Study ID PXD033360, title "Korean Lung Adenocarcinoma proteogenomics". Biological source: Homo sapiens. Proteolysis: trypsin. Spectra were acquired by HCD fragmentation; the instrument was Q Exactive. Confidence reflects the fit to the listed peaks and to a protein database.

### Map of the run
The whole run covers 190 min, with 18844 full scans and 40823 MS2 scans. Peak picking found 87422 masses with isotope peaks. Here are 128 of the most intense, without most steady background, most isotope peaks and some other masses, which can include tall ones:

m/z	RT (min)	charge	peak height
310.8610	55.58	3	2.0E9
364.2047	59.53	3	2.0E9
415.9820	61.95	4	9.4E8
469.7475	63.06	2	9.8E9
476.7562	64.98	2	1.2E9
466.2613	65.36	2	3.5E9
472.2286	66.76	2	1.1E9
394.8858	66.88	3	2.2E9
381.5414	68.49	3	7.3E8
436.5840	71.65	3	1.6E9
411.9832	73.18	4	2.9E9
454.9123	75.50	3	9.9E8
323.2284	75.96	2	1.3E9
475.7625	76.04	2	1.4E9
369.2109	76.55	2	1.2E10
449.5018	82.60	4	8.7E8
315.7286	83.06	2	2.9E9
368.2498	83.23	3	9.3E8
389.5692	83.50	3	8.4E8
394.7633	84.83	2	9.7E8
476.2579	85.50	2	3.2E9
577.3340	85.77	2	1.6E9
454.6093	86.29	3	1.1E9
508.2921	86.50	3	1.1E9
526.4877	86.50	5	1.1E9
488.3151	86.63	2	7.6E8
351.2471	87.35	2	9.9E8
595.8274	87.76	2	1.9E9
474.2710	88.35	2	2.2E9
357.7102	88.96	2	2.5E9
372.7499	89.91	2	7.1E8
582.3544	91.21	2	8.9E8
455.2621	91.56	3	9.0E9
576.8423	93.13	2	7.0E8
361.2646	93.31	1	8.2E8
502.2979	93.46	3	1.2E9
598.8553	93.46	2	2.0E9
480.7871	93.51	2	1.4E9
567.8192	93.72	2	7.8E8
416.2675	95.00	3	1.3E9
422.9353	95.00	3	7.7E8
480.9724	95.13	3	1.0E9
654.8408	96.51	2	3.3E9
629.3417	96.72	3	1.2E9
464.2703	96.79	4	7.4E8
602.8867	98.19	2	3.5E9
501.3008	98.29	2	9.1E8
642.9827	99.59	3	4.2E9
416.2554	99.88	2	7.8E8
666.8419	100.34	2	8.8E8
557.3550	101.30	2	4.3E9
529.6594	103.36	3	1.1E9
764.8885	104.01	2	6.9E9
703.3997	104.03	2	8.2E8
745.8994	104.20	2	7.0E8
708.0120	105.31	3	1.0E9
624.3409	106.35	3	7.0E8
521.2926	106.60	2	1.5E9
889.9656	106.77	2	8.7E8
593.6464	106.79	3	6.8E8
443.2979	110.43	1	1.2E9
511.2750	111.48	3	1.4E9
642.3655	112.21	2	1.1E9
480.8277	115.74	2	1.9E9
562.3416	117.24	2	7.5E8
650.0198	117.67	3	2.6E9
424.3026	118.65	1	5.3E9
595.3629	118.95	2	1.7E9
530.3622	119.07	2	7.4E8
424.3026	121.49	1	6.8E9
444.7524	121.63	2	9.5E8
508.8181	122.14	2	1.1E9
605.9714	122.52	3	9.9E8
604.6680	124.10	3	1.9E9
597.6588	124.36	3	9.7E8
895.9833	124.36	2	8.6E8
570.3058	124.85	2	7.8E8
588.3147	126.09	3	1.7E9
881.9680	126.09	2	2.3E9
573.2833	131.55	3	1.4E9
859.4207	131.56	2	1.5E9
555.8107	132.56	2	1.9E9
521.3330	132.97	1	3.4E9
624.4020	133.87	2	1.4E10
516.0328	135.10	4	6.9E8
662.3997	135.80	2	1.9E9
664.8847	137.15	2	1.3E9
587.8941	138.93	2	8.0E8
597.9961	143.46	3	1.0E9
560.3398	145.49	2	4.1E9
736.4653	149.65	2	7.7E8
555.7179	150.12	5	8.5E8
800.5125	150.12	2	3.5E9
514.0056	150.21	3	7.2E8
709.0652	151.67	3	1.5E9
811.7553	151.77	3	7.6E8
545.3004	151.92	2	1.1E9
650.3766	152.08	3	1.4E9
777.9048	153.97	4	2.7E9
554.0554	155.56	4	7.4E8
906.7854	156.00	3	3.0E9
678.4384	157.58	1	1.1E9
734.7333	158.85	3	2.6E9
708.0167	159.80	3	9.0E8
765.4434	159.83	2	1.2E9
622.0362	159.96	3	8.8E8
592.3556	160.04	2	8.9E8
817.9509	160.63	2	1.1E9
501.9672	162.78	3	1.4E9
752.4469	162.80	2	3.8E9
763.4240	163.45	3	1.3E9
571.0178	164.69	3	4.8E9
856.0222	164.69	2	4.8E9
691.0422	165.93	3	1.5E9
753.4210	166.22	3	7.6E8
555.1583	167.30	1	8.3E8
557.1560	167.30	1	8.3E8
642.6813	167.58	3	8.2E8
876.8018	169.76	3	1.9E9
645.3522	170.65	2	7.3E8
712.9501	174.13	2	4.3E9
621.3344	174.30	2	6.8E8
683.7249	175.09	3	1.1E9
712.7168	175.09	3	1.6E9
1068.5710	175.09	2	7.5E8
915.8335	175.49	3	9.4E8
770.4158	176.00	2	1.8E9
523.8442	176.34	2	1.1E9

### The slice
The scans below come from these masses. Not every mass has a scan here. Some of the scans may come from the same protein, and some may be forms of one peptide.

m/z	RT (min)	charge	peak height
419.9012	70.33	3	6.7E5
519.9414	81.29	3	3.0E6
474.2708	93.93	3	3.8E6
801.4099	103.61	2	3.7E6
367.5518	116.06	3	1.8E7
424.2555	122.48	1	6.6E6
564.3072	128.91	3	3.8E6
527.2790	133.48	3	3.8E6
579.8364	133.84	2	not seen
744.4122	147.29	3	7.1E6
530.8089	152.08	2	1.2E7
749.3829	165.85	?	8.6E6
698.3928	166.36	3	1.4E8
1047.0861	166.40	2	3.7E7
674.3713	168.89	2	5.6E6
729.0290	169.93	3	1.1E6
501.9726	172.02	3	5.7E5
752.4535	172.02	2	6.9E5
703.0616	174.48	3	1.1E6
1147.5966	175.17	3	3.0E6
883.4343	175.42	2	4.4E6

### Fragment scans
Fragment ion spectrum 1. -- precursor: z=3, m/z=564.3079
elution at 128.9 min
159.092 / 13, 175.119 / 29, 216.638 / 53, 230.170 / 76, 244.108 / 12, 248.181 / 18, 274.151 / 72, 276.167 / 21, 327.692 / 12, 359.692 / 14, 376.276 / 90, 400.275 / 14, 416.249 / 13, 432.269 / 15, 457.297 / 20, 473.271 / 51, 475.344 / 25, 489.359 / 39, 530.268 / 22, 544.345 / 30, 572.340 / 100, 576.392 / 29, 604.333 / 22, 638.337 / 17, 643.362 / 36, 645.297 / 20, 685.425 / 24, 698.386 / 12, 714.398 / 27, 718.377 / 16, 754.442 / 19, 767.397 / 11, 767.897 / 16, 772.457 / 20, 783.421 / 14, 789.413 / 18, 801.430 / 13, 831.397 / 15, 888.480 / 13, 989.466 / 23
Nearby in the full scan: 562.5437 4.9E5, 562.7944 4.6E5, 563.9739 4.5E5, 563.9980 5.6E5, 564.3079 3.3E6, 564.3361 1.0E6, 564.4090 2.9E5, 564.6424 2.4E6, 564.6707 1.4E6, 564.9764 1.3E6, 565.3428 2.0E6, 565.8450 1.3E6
Leading candidate: [TMT6plex]-WGVISASVDDRTR
Est. probability: 99%
Fragment matches:
159.092 / 13 W immonium, 175.119 / 29 y1, 216.638 / 53 y3^2, 230.170 / 76 whole tag, 244.108 / 12 ?, 248.181 / 18 ?, 274.151 / 72 y4^2, 276.167 / 21 y2, 327.692 / 12 ?, 359.692 / 14 ?, 376.276 / 90 ?, 400.275 / 14 ?, 416.249 / 13 b1, 432.269 / 15 y3, 457.297 / 20 ?, 473.271 / 51 b2, 475.344 / 25 ?, 489.359 / 39 ?, 530.268 / 22 y4-17, 544.345 / 30 a3, 572.340 / 100 b3, 576.392 / 29 ?, 604.333 / 22 ?, 638.337 / 17 y12^2, 643.362 / 36 ?, 645.297 / 20 y5-17, 685.425 / 24 b4, 698.386 / 12 ?, 714.398 / 27 ?, 718.377 / 16 ?, 754.442 / 19 b5-18, 767.397 / 11 ?, 767.897 / 16 ?, 772.457 / 20 b5, 783.421 / 14 ?, 789.413 / 18 ?, 801.430 / 13 ?, 831.397 / 15 y7-17, 888.480 / 13 ?, 989.466 / 23 y9-17
Likely also present: [TMT6plex]-NLM[Oxidation]NAVVQTVK[TMT6plex] (3+, m/z 564.33): 376.276 (y1), 457.297 (b2), 475.344 (y2), 576.392 (y3), 604.333 (b3), 718.377 (b4), 789.413 (b5), 888.480 (b6)

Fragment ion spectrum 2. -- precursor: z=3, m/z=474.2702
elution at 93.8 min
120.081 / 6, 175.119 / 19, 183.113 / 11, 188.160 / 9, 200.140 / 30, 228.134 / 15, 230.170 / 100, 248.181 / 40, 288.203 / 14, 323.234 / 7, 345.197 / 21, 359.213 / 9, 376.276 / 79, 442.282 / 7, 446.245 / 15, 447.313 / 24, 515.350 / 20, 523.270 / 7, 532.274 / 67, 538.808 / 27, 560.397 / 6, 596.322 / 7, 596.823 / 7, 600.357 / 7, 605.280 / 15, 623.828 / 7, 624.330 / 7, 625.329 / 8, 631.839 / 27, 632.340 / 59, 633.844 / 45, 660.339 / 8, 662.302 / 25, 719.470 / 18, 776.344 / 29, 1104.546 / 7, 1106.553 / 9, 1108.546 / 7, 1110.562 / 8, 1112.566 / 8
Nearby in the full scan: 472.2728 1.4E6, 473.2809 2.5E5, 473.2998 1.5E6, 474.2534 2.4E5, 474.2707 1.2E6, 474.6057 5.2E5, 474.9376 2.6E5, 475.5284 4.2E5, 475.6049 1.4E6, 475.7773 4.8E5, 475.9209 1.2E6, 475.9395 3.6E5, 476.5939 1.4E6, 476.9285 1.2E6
Leading candidate: [TMT6plex]-DEMGNLRK[TMT6plex]
Est. probability: 95%
Fragment matches:
120.081 / 6 ?, 175.119 / 19 ?, 183.113 / 11 ?, 188.160 / 9 ?, 200.140 / 30 ?, 228.134 / 15 ?, 230.170 / 100 whole tag, 248.181 / 40 ?, 288.203 / 14 ?, 323.234 / 7 y3^2, 345.197 / 21 b1, 359.213 / 9 ?, 376.276 / 79 y1, 442.282 / 7 ?, 446.245 / 15 a2, 447.313 / 24 ?, 515.350 / 20 y2-17, 523.270 / 7 b7^2, 532.274 / 67 ?, 538.808 / 27 y7^2, 560.397 / 6 ?, 596.322 / 7 ?, 596.823 / 7 ?, 600.357 / 7 ?, 605.280 / 15 b3, 623.828 / 7 ?, 624.330 / 7 ?, 625.329 / 8 ?, 631.839 / 27 ?, 632.340 / 59 ?, 633.844 / 45 ?, 660.339 / 8 ?, 662.302 / 25 b4, 719.470 / 18 ?, 776.344 / 29 b5, 1104.546 / 7 ?, 1106.553 / 9 ?, 1108.546 / 7 ?, 1110.562 / 8 ?, 1112.566 / 8 ?

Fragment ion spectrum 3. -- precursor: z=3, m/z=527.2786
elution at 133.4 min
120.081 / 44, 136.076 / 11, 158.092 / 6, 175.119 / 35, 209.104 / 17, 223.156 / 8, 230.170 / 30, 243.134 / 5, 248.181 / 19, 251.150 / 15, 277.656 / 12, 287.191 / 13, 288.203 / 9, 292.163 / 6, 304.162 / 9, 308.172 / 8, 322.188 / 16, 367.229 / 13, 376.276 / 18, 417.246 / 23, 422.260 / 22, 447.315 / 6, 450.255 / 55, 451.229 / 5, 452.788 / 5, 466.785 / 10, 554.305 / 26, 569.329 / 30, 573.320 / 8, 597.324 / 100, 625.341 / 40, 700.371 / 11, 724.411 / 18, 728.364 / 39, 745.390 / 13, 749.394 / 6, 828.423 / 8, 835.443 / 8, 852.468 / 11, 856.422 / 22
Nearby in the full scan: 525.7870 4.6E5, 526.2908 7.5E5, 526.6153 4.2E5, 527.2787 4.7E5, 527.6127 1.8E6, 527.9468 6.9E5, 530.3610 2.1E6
Leading candidate: [TMT6plex]-GYFMQVAHLER
Est. probability: 99%
Fragment matches:
120.081 / 44 F immonium, 136.076 / 11 Y immonium, 158.092 / 6 y1-17, 175.119 / 35 y1, 209.104 / 17 int(AH), 223.156 / 8 int(HL-28), 230.170 / 30 whole tag, 243.134 / 5 int(LE), 248.181 / 19 ?, 251.150 / 15 int(HL), 277.656 / 12 y4^2, 287.191 / 13 b1, 288.203 / 9 ?, 292.163 / 6 ?, 304.162 / 9 y2, 308.172 / 8 int(VAH), 322.188 / 16 int(AHL), 367.229 / 13 ?, 376.276 / 18 ?, 417.246 / 23 y3, 422.260 / 22 a2, 447.315 / 6 ?, 450.255 / 55 b2, 451.229 / 5 int(AHLE), 452.788 / 5 ?, 466.785 / 10 ?, 554.305 / 26 y4, 569.329 / 30 a3, 573.320 / 8 ?, 597.324 / 100 b3, 625.341 / 40 y5, 700.371 / 11 a4, 724.411 / 18 y6, 728.364 / 39 b4, 745.390 / 13 ?, 749.394 / 6 ?, 828.423 / 8 a5, 835.443 / 8 y7-17, 852.468 / 11 y7, 856.422 / 22 b5

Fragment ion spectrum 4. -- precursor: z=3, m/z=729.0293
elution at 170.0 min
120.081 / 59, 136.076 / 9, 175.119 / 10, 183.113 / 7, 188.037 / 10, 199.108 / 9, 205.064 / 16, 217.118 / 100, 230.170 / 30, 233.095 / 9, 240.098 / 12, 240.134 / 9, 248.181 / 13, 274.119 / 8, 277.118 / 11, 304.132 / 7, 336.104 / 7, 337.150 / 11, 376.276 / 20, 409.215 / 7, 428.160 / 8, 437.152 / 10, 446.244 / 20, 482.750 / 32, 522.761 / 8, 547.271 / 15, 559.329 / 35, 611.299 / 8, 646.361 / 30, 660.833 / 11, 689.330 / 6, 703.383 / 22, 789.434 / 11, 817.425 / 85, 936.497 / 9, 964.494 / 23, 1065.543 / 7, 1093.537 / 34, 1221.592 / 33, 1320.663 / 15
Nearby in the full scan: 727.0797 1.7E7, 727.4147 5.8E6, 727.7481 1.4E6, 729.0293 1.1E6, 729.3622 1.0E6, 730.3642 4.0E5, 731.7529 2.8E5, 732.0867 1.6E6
Leading candidate: [TMT6plex]-SELSGNFEQVIVGMM[Oxidation]TPT
Est. probability: 50%
Other contenders: [TMT6plex]-SELSGNFEQVIVGM[Oxidation]MTPT - 50%
Same sequence; the site is what is uncertain.
Fragment matches, taking the likeliest candidate:
120.081 / 59 F immonium, 136.076 / 9 ?, 175.119 / 10 ?, 183.113 / 7 ?, 188.037 / 10 ?, 199.108 / 9 y2-18, 205.064 / 16 ?, 217.118 / 100 y2, 230.170 / 30 whole tag, 233.095 / 9 ?, 240.098 / 12 ?, 240.134 / 9 ?, 248.181 / 13 ?, 274.119 / 8 ?, 277.118 / 11 int(FE), 304.132 / 7 ?, 336.104 / 7 int(GMM[Oxidation]), 337.150 / 11 ?, 376.276 / 20 ?, 409.215 / 7 ?, 428.160 / 8 ?, 437.152 / 10 int(GMM[Oxidation]T), 446.244 / 20 b2, 482.750 / 32 ?, 522.761 / 8 ?, 547.271 / 15 ?, 559.329 / 35 b3, 611.299 / 8 ?, 646.361 / 30 b4, 660.833 / 11 ?, 689.330 / 6 ?, 703.383 / 22 b5, 789.434 / 11 a6, 817.425 / 85 b6, 936.497 / 9 a7, 964.494 / 23 b7, 1065.543 / 7 a8, 1093.537 / 34 b8, 1221.592 / 33 b9, 1320.663 / 15 b10

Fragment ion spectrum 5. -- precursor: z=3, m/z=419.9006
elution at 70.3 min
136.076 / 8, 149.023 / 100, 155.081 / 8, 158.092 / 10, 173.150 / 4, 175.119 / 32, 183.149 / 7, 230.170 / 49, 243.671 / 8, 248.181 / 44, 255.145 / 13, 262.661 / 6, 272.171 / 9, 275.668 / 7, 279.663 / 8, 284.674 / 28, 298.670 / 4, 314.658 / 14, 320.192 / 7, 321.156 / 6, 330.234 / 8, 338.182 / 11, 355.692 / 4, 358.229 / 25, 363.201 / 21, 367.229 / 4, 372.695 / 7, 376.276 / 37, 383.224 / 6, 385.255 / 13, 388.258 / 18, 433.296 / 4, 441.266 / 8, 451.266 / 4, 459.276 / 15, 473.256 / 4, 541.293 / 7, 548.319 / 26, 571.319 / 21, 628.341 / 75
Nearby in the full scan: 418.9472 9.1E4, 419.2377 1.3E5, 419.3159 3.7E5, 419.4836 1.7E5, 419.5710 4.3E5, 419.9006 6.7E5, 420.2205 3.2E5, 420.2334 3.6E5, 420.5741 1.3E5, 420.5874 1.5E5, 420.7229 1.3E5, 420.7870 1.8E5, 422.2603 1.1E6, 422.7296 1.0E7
Leading candidate: [TMT6plex]-QTHNPIYR
Est. probability: 99%
Fragment matches:
136.076 / 8 Y immonium, 149.023 / 100 ?, 155.081 / 8 ?, 158.092 / 10 y1-17, 173.150 / 4 ?, 175.119 / 32 y1, 183.149 / 7 ?, 230.170 / 49 whole tag, 243.671 / 8 ?, 248.181 / 44 ?, 255.145 / 13 ?, 262.661 / 6 ?, 272.171 / 9 ?, 275.668 / 7 ?, 279.663 / 8 ?, 284.674 / 28 ?, 298.670 / 4 b3^2, 314.658 / 14 ?, 320.192 / 7 ?, 321.156 / 6 y2-17, 330.234 / 8 a1, 338.182 / 11 y2, 355.692 / 4 b4^2, 358.229 / 25 b1, 363.201 / 21 ?, 367.229 / 4 ?, 372.695 / 7 ?, 376.276 / 37 ?, 383.224 / 6 ?, 385.255 / 13 ?, 388.258 / 18 ?, 433.296 / 4 ?, 441.266 / 8 b2-18, 451.266 / 4 y3, 459.276 / 15 b2, 473.256 / 4 ?, 541.293 / 7 ?, 548.319 / 26 y4, 571.319 / 21 ?, 628.341 / 75 ?

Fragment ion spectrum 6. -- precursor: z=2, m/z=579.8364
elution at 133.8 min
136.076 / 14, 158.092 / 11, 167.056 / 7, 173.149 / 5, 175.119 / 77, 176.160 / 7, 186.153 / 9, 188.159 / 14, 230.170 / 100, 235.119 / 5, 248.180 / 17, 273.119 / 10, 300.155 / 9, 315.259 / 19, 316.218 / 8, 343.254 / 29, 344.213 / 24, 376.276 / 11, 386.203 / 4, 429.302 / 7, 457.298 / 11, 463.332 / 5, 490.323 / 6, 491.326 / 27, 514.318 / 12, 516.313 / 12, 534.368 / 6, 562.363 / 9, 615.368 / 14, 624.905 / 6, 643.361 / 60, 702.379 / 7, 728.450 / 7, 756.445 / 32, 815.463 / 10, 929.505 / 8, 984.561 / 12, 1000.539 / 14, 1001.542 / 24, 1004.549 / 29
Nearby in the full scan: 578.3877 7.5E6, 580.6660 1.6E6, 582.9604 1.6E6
Leading candidate: [TMT6plex]-NLGELIDR
Est. probability: 99%
Fragment matches:
136.076 / 14 ?, 158.092 / 11 y1-17, 167.056 / 7 ?, 173.149 / 5 ?, 175.119 / 77 y1, 176.160 / 7 ?, 186.153 / 9 ?, 188.159 / 14 ?, 230.170 / 100 whole tag, 235.119 / 5 ?, 248.180 / 17 ?, 273.119 / 10 y2-17, 300.155 / 9 int(LGE), 315.259 / 19 ?, 316.218 / 8 a1, 343.254 / 29 ?, 344.213 / 24 b1, 376.276 / 11 ?, 386.203 / 4 y3-17, 429.302 / 7 a2, 457.298 / 11 b2, 463.332 / 5 ?, 490.323 / 6 ?, 491.326 / 27 ?, 514.318 / 12 b3, 516.313 / 12 y4, 534.368 / 6 ?, 562.363 / 9 ?, 615.368 / 14 a4, 624.905 / 6 ?, 643.361 / 60 b4, 702.379 / 7 y6, 728.450 / 7 a5, 756.445 / 32 b5, 815.463 / 10 y7, 929.505 / 8 ?, 984.561 / 12 b7, 1000.539 / 14 ?, 1001.542 / 24 ?, 1004.549 / 29 ?

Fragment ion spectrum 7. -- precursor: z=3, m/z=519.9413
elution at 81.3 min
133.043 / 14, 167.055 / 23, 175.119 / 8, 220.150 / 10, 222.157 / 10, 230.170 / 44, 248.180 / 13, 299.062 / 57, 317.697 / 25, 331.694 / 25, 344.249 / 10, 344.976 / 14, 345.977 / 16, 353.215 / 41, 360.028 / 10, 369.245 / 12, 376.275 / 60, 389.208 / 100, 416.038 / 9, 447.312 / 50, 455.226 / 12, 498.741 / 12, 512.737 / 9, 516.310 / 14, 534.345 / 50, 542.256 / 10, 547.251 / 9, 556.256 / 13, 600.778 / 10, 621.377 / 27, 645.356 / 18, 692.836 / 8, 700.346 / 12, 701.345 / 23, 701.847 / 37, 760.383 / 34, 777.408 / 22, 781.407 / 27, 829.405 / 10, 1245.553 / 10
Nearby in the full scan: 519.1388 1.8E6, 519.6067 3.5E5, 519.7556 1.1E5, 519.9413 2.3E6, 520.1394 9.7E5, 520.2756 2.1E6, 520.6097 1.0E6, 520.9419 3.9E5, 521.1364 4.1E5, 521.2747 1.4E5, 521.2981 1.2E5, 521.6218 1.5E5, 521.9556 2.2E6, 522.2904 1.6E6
Leading candidate: [TMT6plex]-RFEDC[Carbamidomethyl]SSAK[TMT6plex]
Est. probability: 99%
Fragment matches:
133.043 / 14 C(cam) immonium, 167.055 / 23 ?, 175.119 / 8 ?, 220.150 / 10 ?, 222.157 / 10 ?, 230.170 / 44 whole tag, 248.180 / 13 ?, 299.062 / 57 ?, 317.697 / 25 ?, 331.694 / 25 b3^2, 344.249 / 10 ?, 344.976 / 14 ?, 345.977 / 16 ?, 353.215 / 41 ?, 360.028 / 10 ?, 369.245 / 12 ?, 376.275 / 60 y1, 389.208 / 100 b4^2, 416.038 / 9 ?, 447.312 / 50 y2, 455.226 / 12 ?, 498.741 / 12 ?, 512.737 / 9 b6^2, 516.310 / 14 b2-17, 534.345 / 50 y3, 542.256 / 10 ?, 547.251 / 9 b7-18^2, 556.256 / 13 b7^2, 600.778 / 10 ?, 621.377 / 27 y4, 645.356 / 18 b3-17, 692.836 / 8 ?, 700.346 / 12 ?, 701.345 / 23 ?, 701.847 / 37 ?, 760.383 / 34 b4-17, 777.408 / 22 b4, 781.407 / 27 y5, 829.405 / 10 ?, 1245.553 / 10 ?

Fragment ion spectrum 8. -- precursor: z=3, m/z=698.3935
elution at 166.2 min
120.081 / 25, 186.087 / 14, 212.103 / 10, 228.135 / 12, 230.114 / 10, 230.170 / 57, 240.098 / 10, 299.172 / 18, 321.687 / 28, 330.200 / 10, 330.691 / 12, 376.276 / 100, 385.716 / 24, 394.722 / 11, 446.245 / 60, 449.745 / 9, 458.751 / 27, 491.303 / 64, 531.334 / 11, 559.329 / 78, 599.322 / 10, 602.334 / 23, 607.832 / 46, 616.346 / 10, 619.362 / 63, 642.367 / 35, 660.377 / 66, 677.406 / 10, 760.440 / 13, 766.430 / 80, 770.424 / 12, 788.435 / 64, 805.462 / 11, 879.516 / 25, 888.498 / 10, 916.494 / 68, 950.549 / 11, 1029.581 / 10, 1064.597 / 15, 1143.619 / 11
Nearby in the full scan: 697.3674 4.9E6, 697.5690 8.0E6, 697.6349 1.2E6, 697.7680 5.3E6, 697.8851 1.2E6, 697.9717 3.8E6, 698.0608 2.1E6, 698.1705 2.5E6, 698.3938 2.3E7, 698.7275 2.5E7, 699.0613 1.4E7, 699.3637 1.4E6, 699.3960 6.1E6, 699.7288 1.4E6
Leading candidate: [TMT6plex]-SELTQQLNALFQDK[TMT6plex]
Est. probability: 99%
Fragment matches:
120.081 / 25 F immonium, 186.087 / 14 int(NA), 212.103 / 10 int(TQ-18), 228.135 / 12 int(LN), 230.114 / 10 int(TQ), 230.170 / 57 whole tag, 240.098 / 10 ?, 299.172 / 18 int(LNA), 321.687 / 28 ?, 330.200 / 10 ?, 330.691 / 12 ?, 376.276 / 100 y1, 385.716 / 24 ?, 394.722 / 11 ?, 446.245 / 60 b2, 449.745 / 9 ?, 458.751 / 27 ?, 491.303 / 64 y2, 531.334 / 11 a3, 559.329 / 78 b3, 599.322 / 10 ?, 602.334 / 23 y3-17, 607.832 / 46 ?, 616.346 / 10 ?, 619.362 / 63 y3, 642.367 / 35 b4-18, 660.377 / 66 b4, 677.406 / 10 ?, 760.440 / 13 a5, 766.430 / 80 y4, 770.424 / 12 b5-18, 788.435 / 64 b5, 805.462 / 11 ?, 879.516 / 25 y5, 888.498 / 10 a6, 916.494 / 68 b6, 950.549 / 11 y6, 1029.581 / 10 b7, 1064.597 / 15 y7, 1143.619 / 11 b8

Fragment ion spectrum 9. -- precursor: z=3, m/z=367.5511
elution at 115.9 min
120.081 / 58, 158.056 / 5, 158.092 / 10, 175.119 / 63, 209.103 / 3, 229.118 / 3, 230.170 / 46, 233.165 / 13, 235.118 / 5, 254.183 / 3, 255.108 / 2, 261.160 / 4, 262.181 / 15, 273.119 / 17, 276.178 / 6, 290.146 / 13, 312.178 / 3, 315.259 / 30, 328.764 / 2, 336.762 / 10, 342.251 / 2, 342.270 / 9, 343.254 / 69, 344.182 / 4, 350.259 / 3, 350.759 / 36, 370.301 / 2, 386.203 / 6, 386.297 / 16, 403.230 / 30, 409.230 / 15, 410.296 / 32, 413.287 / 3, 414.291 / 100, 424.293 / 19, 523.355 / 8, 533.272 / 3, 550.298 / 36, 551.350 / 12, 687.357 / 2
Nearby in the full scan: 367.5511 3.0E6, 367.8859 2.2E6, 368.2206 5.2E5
Leading candidate: [TMT6plex]-IAHFLDR
Est. probability: 99%
Fragment matches:
120.081 / 58 F immonium, 158.056 / 5 ?, 158.092 / 10 y1-17, 175.119 / 63 y1, 209.103 / 3 int(AH), 229.118 / 3 int(LD), 230.170 / 46 whole tag, 233.165 / 13 int(FL-28), 235.118 / 5 ?, 254.183 / 3 ?, 255.108 / 2 ?, 261.160 / 4 int(FL), 262.181 / 15 ?, 273.119 / 17 y2-17, 276.178 / 6 b3^2, 290.146 / 13 y2, 312.178 / 3 ?, 315.259 / 30 a1, 328.764 / 2 ?, 336.762 / 10 ?, 342.251 / 2 ?, 342.270 / 9 ?, 343.254 / 69 b1, 344.182 / 4 y5^2, 350.259 / 3 ?, 350.759 / 36 ?, 370.301 / 2 ?, 386.203 / 6 y3-17, 386.297 / 16 a2, 403.230 / 30 y3, 409.230 / 15 ?, 410.296 / 32 ?, 413.287 / 3 ?, 414.291 / 100 b2, 424.293 / 19 ?, 523.355 / 8 a3, 533.272 / 3 y4-17, 550.298 / 36 y4, 551.350 / 12 b3, 687.357 / 2 y5

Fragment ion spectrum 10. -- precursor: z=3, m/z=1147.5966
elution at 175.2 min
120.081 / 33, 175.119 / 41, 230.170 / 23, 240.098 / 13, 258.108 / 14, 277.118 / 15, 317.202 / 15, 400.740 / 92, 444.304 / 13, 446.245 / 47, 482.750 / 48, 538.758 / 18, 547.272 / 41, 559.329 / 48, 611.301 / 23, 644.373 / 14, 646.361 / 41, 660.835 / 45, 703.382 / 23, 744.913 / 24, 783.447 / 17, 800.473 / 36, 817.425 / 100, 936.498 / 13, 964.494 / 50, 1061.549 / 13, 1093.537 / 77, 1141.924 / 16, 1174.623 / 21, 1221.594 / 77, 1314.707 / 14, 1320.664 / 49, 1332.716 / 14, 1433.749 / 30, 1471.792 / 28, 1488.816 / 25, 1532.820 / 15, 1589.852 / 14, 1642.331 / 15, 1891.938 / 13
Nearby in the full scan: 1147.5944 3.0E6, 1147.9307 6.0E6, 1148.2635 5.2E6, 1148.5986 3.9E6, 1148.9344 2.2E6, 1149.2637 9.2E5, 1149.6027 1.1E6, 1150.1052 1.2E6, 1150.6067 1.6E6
Leading candidate: [TMT6plex]-SELSGNFEQVIVGMMTPTVLYDVQELRR
Est. probability: 99%
Fragment matches:
120.081 / 33 F immonium, 175.119 / 41 y1, 230.170 / 23 whole tag, 240.098 / 13 int(EQ-18), 258.108 / 14 int(EQ), 277.118 / 15 int(FE), 317.202 / 15 b1, 400.740 / 92 y6^2, 444.304 / 13 y3, 446.245 / 47 b2, 482.750 / 48 ?, 538.758 / 18 ?, 547.272 / 41 ?, 559.329 / 48 b3, 611.301 / 23 ?, 644.373 / 14 ?, 646.361 / 41 b4, 660.835 / 45 ?, 703.382 / 23 b5, 744.913 / 24 y12^2, 783.447 / 17 y6-17, 800.473 / 36 y6, 817.425 / 100 b6, 936.498 / 13 a7, 964.494 / 50 b7, 1061.549 / 13 ?, 1093.537 / 77 b8, 1141.924 / 16 precursor-17^3, 1174.623 / 21 y20^2, 1221.594 / 77 b9, 1314.707 / 14 ?, 1320.664 / 49 b10, 1332.716 / 14 ?, 1433.749 / 30 b11, 1471.792 / 28 y12-17, 1488.816 / 25 y12, 1532.820 / 15 b12, 1589.852 / 14 ?, 1642.331 / 15 ?, 1891.938 / 13 y16-17

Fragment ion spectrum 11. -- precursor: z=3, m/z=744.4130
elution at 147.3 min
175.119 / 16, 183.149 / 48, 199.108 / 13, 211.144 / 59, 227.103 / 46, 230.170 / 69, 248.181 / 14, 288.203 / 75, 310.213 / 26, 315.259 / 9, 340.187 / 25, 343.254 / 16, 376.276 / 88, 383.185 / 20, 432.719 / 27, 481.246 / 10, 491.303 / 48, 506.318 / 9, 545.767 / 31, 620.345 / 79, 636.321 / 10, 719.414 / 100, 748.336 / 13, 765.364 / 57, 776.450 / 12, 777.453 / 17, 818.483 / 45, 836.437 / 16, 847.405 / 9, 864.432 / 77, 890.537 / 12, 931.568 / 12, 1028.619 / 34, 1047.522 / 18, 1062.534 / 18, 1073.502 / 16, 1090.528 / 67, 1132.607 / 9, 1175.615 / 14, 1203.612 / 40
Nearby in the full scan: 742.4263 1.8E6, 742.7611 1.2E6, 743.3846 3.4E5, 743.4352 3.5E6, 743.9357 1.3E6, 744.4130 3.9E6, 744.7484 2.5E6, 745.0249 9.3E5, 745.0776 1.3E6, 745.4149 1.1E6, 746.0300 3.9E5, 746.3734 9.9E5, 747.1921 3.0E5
Leading candidate: not identified

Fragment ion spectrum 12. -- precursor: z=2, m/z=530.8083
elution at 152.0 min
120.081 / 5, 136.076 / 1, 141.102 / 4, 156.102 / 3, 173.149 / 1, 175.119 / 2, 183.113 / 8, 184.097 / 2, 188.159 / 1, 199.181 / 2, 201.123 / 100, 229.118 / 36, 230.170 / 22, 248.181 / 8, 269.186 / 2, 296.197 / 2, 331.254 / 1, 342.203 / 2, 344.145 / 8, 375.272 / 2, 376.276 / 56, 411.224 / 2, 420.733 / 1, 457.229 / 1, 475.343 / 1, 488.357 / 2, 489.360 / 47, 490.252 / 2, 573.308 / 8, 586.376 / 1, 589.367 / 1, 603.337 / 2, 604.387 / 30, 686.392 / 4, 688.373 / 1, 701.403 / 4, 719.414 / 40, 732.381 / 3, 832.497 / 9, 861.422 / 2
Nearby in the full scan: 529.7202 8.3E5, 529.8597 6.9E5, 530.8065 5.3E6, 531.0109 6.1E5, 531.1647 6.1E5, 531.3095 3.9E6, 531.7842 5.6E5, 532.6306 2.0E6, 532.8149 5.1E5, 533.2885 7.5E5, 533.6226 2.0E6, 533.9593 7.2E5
Leading candidate: DLIDDLK[TMT6plex]
Est. probability: 50%
Other contenders: DLLDDLK[TMT6plex] - 50%
Leucine and isoleucine cannot be told apart here.
Fragment matches, taking the likeliest candidate:
120.081 / 5 ?, 136.076 / 1 ?, 141.102 / 4 ?, 156.102 / 3 ?, 173.149 / 1 ?, 175.119 / 2 ?, 183.113 / 8 ?, 184.097 / 2 ?, 188.159 / 1 ?, 199.181 / 2 ?, 201.123 / 100 a2, 229.118 / 36 b2, 230.170 / 22 whole tag, 248.181 / 8 ?, 269.186 / 2 ?, 296.197 / 2 ?, 331.254 / 1 ?, 342.203 / 2 b3, 344.145 / 8 int(IDD), 375.272 / 2 ?, 376.276 / 56 y1, 411.224 / 2 ?, 420.733 / 1 ?, 457.229 / 1 b4, 475.343 / 1 ?, 488.357 / 2 ?, 489.360 / 47 y2, 490.252 / 2 ?, 573.308 / 8 ?, 586.376 / 1 y3-18, 589.367 / 1 ?, 603.337 / 2 ?, 604.387 / 30 y3, 686.392 / 4 ?, 688.373 / 1 ?, 701.403 / 4 y4-18, 719.414 / 40 y4, 732.381 / 3 ?, 832.497 / 9 y5, 861.422 / 2 ?

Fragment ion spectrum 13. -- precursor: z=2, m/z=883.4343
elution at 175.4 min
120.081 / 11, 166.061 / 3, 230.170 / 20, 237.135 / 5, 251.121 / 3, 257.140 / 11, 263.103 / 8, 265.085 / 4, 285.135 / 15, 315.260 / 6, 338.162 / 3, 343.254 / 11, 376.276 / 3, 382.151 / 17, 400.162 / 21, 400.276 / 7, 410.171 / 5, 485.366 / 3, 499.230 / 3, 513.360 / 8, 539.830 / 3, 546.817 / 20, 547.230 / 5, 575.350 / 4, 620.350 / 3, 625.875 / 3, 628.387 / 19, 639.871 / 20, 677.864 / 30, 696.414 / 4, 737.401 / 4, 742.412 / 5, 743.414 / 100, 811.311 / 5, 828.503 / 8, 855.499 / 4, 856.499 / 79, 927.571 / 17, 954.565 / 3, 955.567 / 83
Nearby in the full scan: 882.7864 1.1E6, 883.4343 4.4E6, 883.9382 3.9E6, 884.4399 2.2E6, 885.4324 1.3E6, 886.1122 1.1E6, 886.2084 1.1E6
Leading candidate: [TMT6plex]-LGIDDLVHFDFMD
Est. probability: 99%
Fragment matches:
120.081 / 11 F immonium, 166.061 / 3 ?, 230.170 / 20 whole tag, 237.135 / 5 int(VH), 251.121 / 3 ?, 257.140 / 11 int(HF-28), 263.103 / 8 int(FD), 265.085 / 4 y2, 285.135 / 15 int(HF), 315.260 / 6 a1, 338.162 / 3 ?, 343.254 / 11 b1, 376.276 / 3 ?, 382.151 / 17 ?, 400.162 / 21 int(HFD), 400.276 / 7 b2, 410.171 / 5 int(FDF), 485.366 / 3 a3, 499.230 / 3 int(VHFD), 513.360 / 8 b3, 539.830 / 3 ?, 546.817 / 20 b8^2, 547.230 / 5 int(HFDF), 575.350 / 4 ?, 620.350 / 3 b9^2, 625.875 / 3 ?, 628.387 / 19 b4, 639.871 / 20 ?, 677.864 / 30 b10^2, 696.414 / 4 ?, 737.401 / 4 ?, 742.412 / 5 ?, 743.414 / 100 b5, 811.311 / 5 y6, 828.503 / 8 a6, 855.499 / 4 ?, 856.499 / 79 b6, 927.571 / 17 a7, 954.565 / 3 ?, 955.567 / 83 b7

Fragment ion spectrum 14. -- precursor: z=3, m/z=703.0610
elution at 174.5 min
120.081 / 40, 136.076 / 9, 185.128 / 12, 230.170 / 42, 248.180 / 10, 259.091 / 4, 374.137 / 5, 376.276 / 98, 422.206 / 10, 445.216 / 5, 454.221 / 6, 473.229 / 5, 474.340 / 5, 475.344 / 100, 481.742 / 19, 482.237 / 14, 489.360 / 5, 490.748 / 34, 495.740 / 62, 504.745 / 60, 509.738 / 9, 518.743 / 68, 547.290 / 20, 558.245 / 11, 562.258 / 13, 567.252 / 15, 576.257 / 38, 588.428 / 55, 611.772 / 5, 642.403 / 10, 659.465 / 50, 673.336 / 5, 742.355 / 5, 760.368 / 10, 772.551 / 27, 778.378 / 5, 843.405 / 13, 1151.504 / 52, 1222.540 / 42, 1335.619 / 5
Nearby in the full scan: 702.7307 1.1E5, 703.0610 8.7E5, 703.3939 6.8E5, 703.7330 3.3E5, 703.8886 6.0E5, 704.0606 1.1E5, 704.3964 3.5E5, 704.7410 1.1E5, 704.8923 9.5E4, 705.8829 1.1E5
Leading candidate: [TMT6plex]-SETS[Dehydrated]GSFEDALLAIVK[TMT6plex]
Est. probability: 50%
Other contenders: [TMT6plex]-SETSGS[Dehydrated]FEDALLAIVK[TMT6plex] - 35%
Same sequence; the site is what is uncertain.
Fragment matches, taking the likeliest candidate:
120.081 / 40 F immonium, 136.076 / 9 ?, 185.128 / 12 int(AL), 230.170 / 42 whole tag, 248.180 / 10 ?, 259.091 / 4 ?, 374.137 / 5 ?, 376.276 / 98 y1, 422.206 / 10 ?, 445.216 / 5 ?, 454.221 / 6 ?, 473.229 / 5 ?, 474.340 / 5 ?, 475.344 / 100 y2, 481.742 / 19 ?, 482.237 / 14 ?, 489.360 / 5 ?, 490.748 / 34 ?, 495.740 / 62 ?, 504.745 / 60 ?, 509.738 / 9 ?, 518.743 / 68 ?, 547.290 / 20 b3, 558.245 / 11 ?, 562.258 / 13 ?, 567.252 / 15 ?, 576.257 / 38 ?, 588.428 / 55 y3, 611.772 / 5 ?, 642.403 / 10 ?, 659.465 / 50 y4, 673.336 / 5 b5, 742.355 / 5 b6-18, 760.368 / 10 b6, 772.551 / 27 y5, 778.378 / 5 ?, 843.405 / 13 ?, 1151.504 / 52 b9, 1222.540 / 42 b10, 1335.619 / 5 b11

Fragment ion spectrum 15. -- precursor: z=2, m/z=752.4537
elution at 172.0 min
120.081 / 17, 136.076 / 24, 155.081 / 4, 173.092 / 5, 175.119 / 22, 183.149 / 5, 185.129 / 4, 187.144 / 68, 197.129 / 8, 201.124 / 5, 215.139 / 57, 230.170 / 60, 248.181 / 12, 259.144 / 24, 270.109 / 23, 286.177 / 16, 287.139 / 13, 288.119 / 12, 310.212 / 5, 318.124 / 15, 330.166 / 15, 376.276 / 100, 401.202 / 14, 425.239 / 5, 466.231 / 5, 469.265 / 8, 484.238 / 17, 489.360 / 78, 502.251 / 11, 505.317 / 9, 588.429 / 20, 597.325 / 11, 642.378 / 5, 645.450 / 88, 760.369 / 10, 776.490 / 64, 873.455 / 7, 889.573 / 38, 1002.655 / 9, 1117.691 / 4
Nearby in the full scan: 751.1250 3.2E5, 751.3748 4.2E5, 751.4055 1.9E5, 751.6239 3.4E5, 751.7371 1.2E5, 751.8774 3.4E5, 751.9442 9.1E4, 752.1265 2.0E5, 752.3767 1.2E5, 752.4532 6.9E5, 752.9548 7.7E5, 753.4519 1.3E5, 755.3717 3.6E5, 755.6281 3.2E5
Leading candidate: TLATDILMGVLK[TMT6plex]
Est. probability: 99%
Fragment matches:
120.081 / 17 ?, 136.076 / 24 ?, 155.081 / 4 int(AT-18), 173.092 / 5 int(AT), 175.119 / 22 ?, 183.149 / 5 ?, 185.129 / 4 int(LA), 187.144 / 68 a2, 197.129 / 8 b2-18, 201.124 / 5 ?, 215.139 / 57 b2, 230.170 / 60 whole tag, 248.181 / 12 ?, 259.144 / 24 ?, 270.109 / 23 int(ATD-18), 286.177 / 16 b3, 287.139 / 13 ?, 288.119 / 12 int(ATD), 310.212 / 5 ?, 318.124 / 15 ?, 330.166 / 15 int(TDI), 376.276 / 100 y1, 401.202 / 14 int(LATD), 425.239 / 5 ?, 466.231 / 5 ?, 469.265 / 8 ?, 484.238 / 17 b5-18, 489.360 / 78 y2, 502.251 / 11 b5, 505.317 / 9 ?, 588.429 / 20 y3, 597.325 / 11 b6-18, 642.378 / 5 ?, 645.450 / 88 y4, 760.369 / 10 ?, 776.490 / 64 y5, 873.455 / 7 ?, 889.573 / 38 y6, 1002.655 / 9 y7, 1117.691 / 4 y8

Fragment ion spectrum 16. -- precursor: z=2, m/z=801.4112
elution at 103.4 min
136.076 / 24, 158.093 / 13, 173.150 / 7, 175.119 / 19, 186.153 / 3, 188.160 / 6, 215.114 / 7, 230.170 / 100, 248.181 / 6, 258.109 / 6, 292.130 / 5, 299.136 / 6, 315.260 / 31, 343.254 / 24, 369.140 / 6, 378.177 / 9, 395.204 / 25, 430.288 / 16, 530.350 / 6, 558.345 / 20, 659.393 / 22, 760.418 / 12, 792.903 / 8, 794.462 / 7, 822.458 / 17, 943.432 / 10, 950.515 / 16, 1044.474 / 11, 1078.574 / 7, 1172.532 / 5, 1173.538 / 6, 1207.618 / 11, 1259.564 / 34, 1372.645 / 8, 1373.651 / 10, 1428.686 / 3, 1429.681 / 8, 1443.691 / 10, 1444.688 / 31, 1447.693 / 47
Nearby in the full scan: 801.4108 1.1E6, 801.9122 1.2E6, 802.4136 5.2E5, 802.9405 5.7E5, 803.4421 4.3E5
Leading candidate: [TMT6plex]-ISQTYQQQ[Deamidated]YGR
Est. probability: 95%
Fragment matches:
136.076 / 24 Y immonium, 158.093 / 13 y1-17, 173.150 / 7 ?, 175.119 / 19 y1, 186.153 / 3 ?, 188.160 / 6 ?, 215.114 / 7 y2-17, 230.170 / 100 whole tag, 248.181 / 6 ?, 258.109 / 6 int(QQ[Deamidated]), 292.130 / 5 int(YQ), 299.136 / 6 ?, 315.260 / 31 a1, 343.254 / 24 b1, 369.140 / 6 ?, 378.177 / 9 y3-17, 395.204 / 25 y3, 430.288 / 16 b2, 530.350 / 6 a3, 558.345 / 20 b3, 659.393 / 22 b4, 760.418 / 12 ?, 792.903 / 8 precursor-17^2, 794.462 / 7 a5, 822.458 / 17 b5, 943.432 / 10 y7, 950.515 / 16 b6, 1044.474 / 11 y8, 1078.574 / 7 b7, 1172.532 / 5 y9, 1173.538 / 6 y9 M+1, 1207.618 / 11 b8, 1259.564 / 34 y10, 1372.645 / 8 ?, 1373.651 / 10 ?, 1428.686 / 3 ?, 1429.681 / 8 ?, 1443.691 / 10 ?, 1444.688 / 31 ?, 1447.693 / 47 ?

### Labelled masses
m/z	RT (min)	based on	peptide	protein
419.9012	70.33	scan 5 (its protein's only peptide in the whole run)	[TMT6plex]-QTHNPIYR	MAN1C1 (rests on one peptide)
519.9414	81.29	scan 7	[TMT6plex]-RFEDC[Carbamidomethyl]SSAK[TMT6plex]	DHX15
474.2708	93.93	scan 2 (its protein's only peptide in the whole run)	[TMT6plex]-DEMGNLRK[TMT6plex]	CHKB (rests on one peptide)
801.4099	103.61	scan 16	[TMT6plex]-ISQTYQQQ[Deamidated]YGR	ANXA4
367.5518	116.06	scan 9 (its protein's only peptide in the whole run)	[TMT6plex]-IAHFLDR	EIF3E (rests on one peptide)
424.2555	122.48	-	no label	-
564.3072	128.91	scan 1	[TMT6plex]-WGVISASVDDRTR	GCLC
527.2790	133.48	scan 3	[TMT6plex]-GYFMQVAHLER	DHX15
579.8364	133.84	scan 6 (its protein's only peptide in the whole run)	[TMT6plex]-NLGELIDR	VPS53 (rests on one peptide)
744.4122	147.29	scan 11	no label	-
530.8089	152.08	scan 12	DLIDDLK[TMT6plex] (I or L uncertain)	ANXA4 (or a close relative)
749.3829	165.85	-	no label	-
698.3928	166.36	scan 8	[TMT6plex]-SELTQQLNALFQDK[TMT6plex]	APOA4
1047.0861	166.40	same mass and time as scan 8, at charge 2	[TMT6plex]-SELTQQLNALFQDK[TMT6plex]	APOA4
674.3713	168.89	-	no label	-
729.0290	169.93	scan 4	[TMT6plex]-SELSGNFEQVIVGMM[Oxidation]TPT (site uncertain)	ANXA4
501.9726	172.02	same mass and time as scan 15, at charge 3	TLATDILMGVLK[TMT6plex]	DHX15
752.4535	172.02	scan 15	TLATDILMGVLK[TMT6plex]	DHX15
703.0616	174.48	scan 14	[TMT6plex]-SETS[Dehydrated]GSFEDALLAIVK[TMT6plex] (site uncertain)	ANXA4
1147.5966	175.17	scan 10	[TMT6plex]-SELSGNFEQVIVGMMTPTVLYDVQELRR	ANXA4
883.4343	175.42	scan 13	[TMT6plex]-LGIDDLVHFDFMD	DHX15

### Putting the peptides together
- Scans 3, 7, 13 and 15: 4 peptides of ATP-dependent RNA helicase DHX15 (DHX15, O43143). These scans cover residues 222-230, 266-277, 517-529 and 696-706 of its 795 residues.
- Scans 4, 10, 12, 14 and 16: 5 peptides of Annexin A4 (ANXA4, P09525). These scans cover residues 63-97, 124-134 and 226-241 of its 319 residues. 1 of the peptides could also come from a close relative.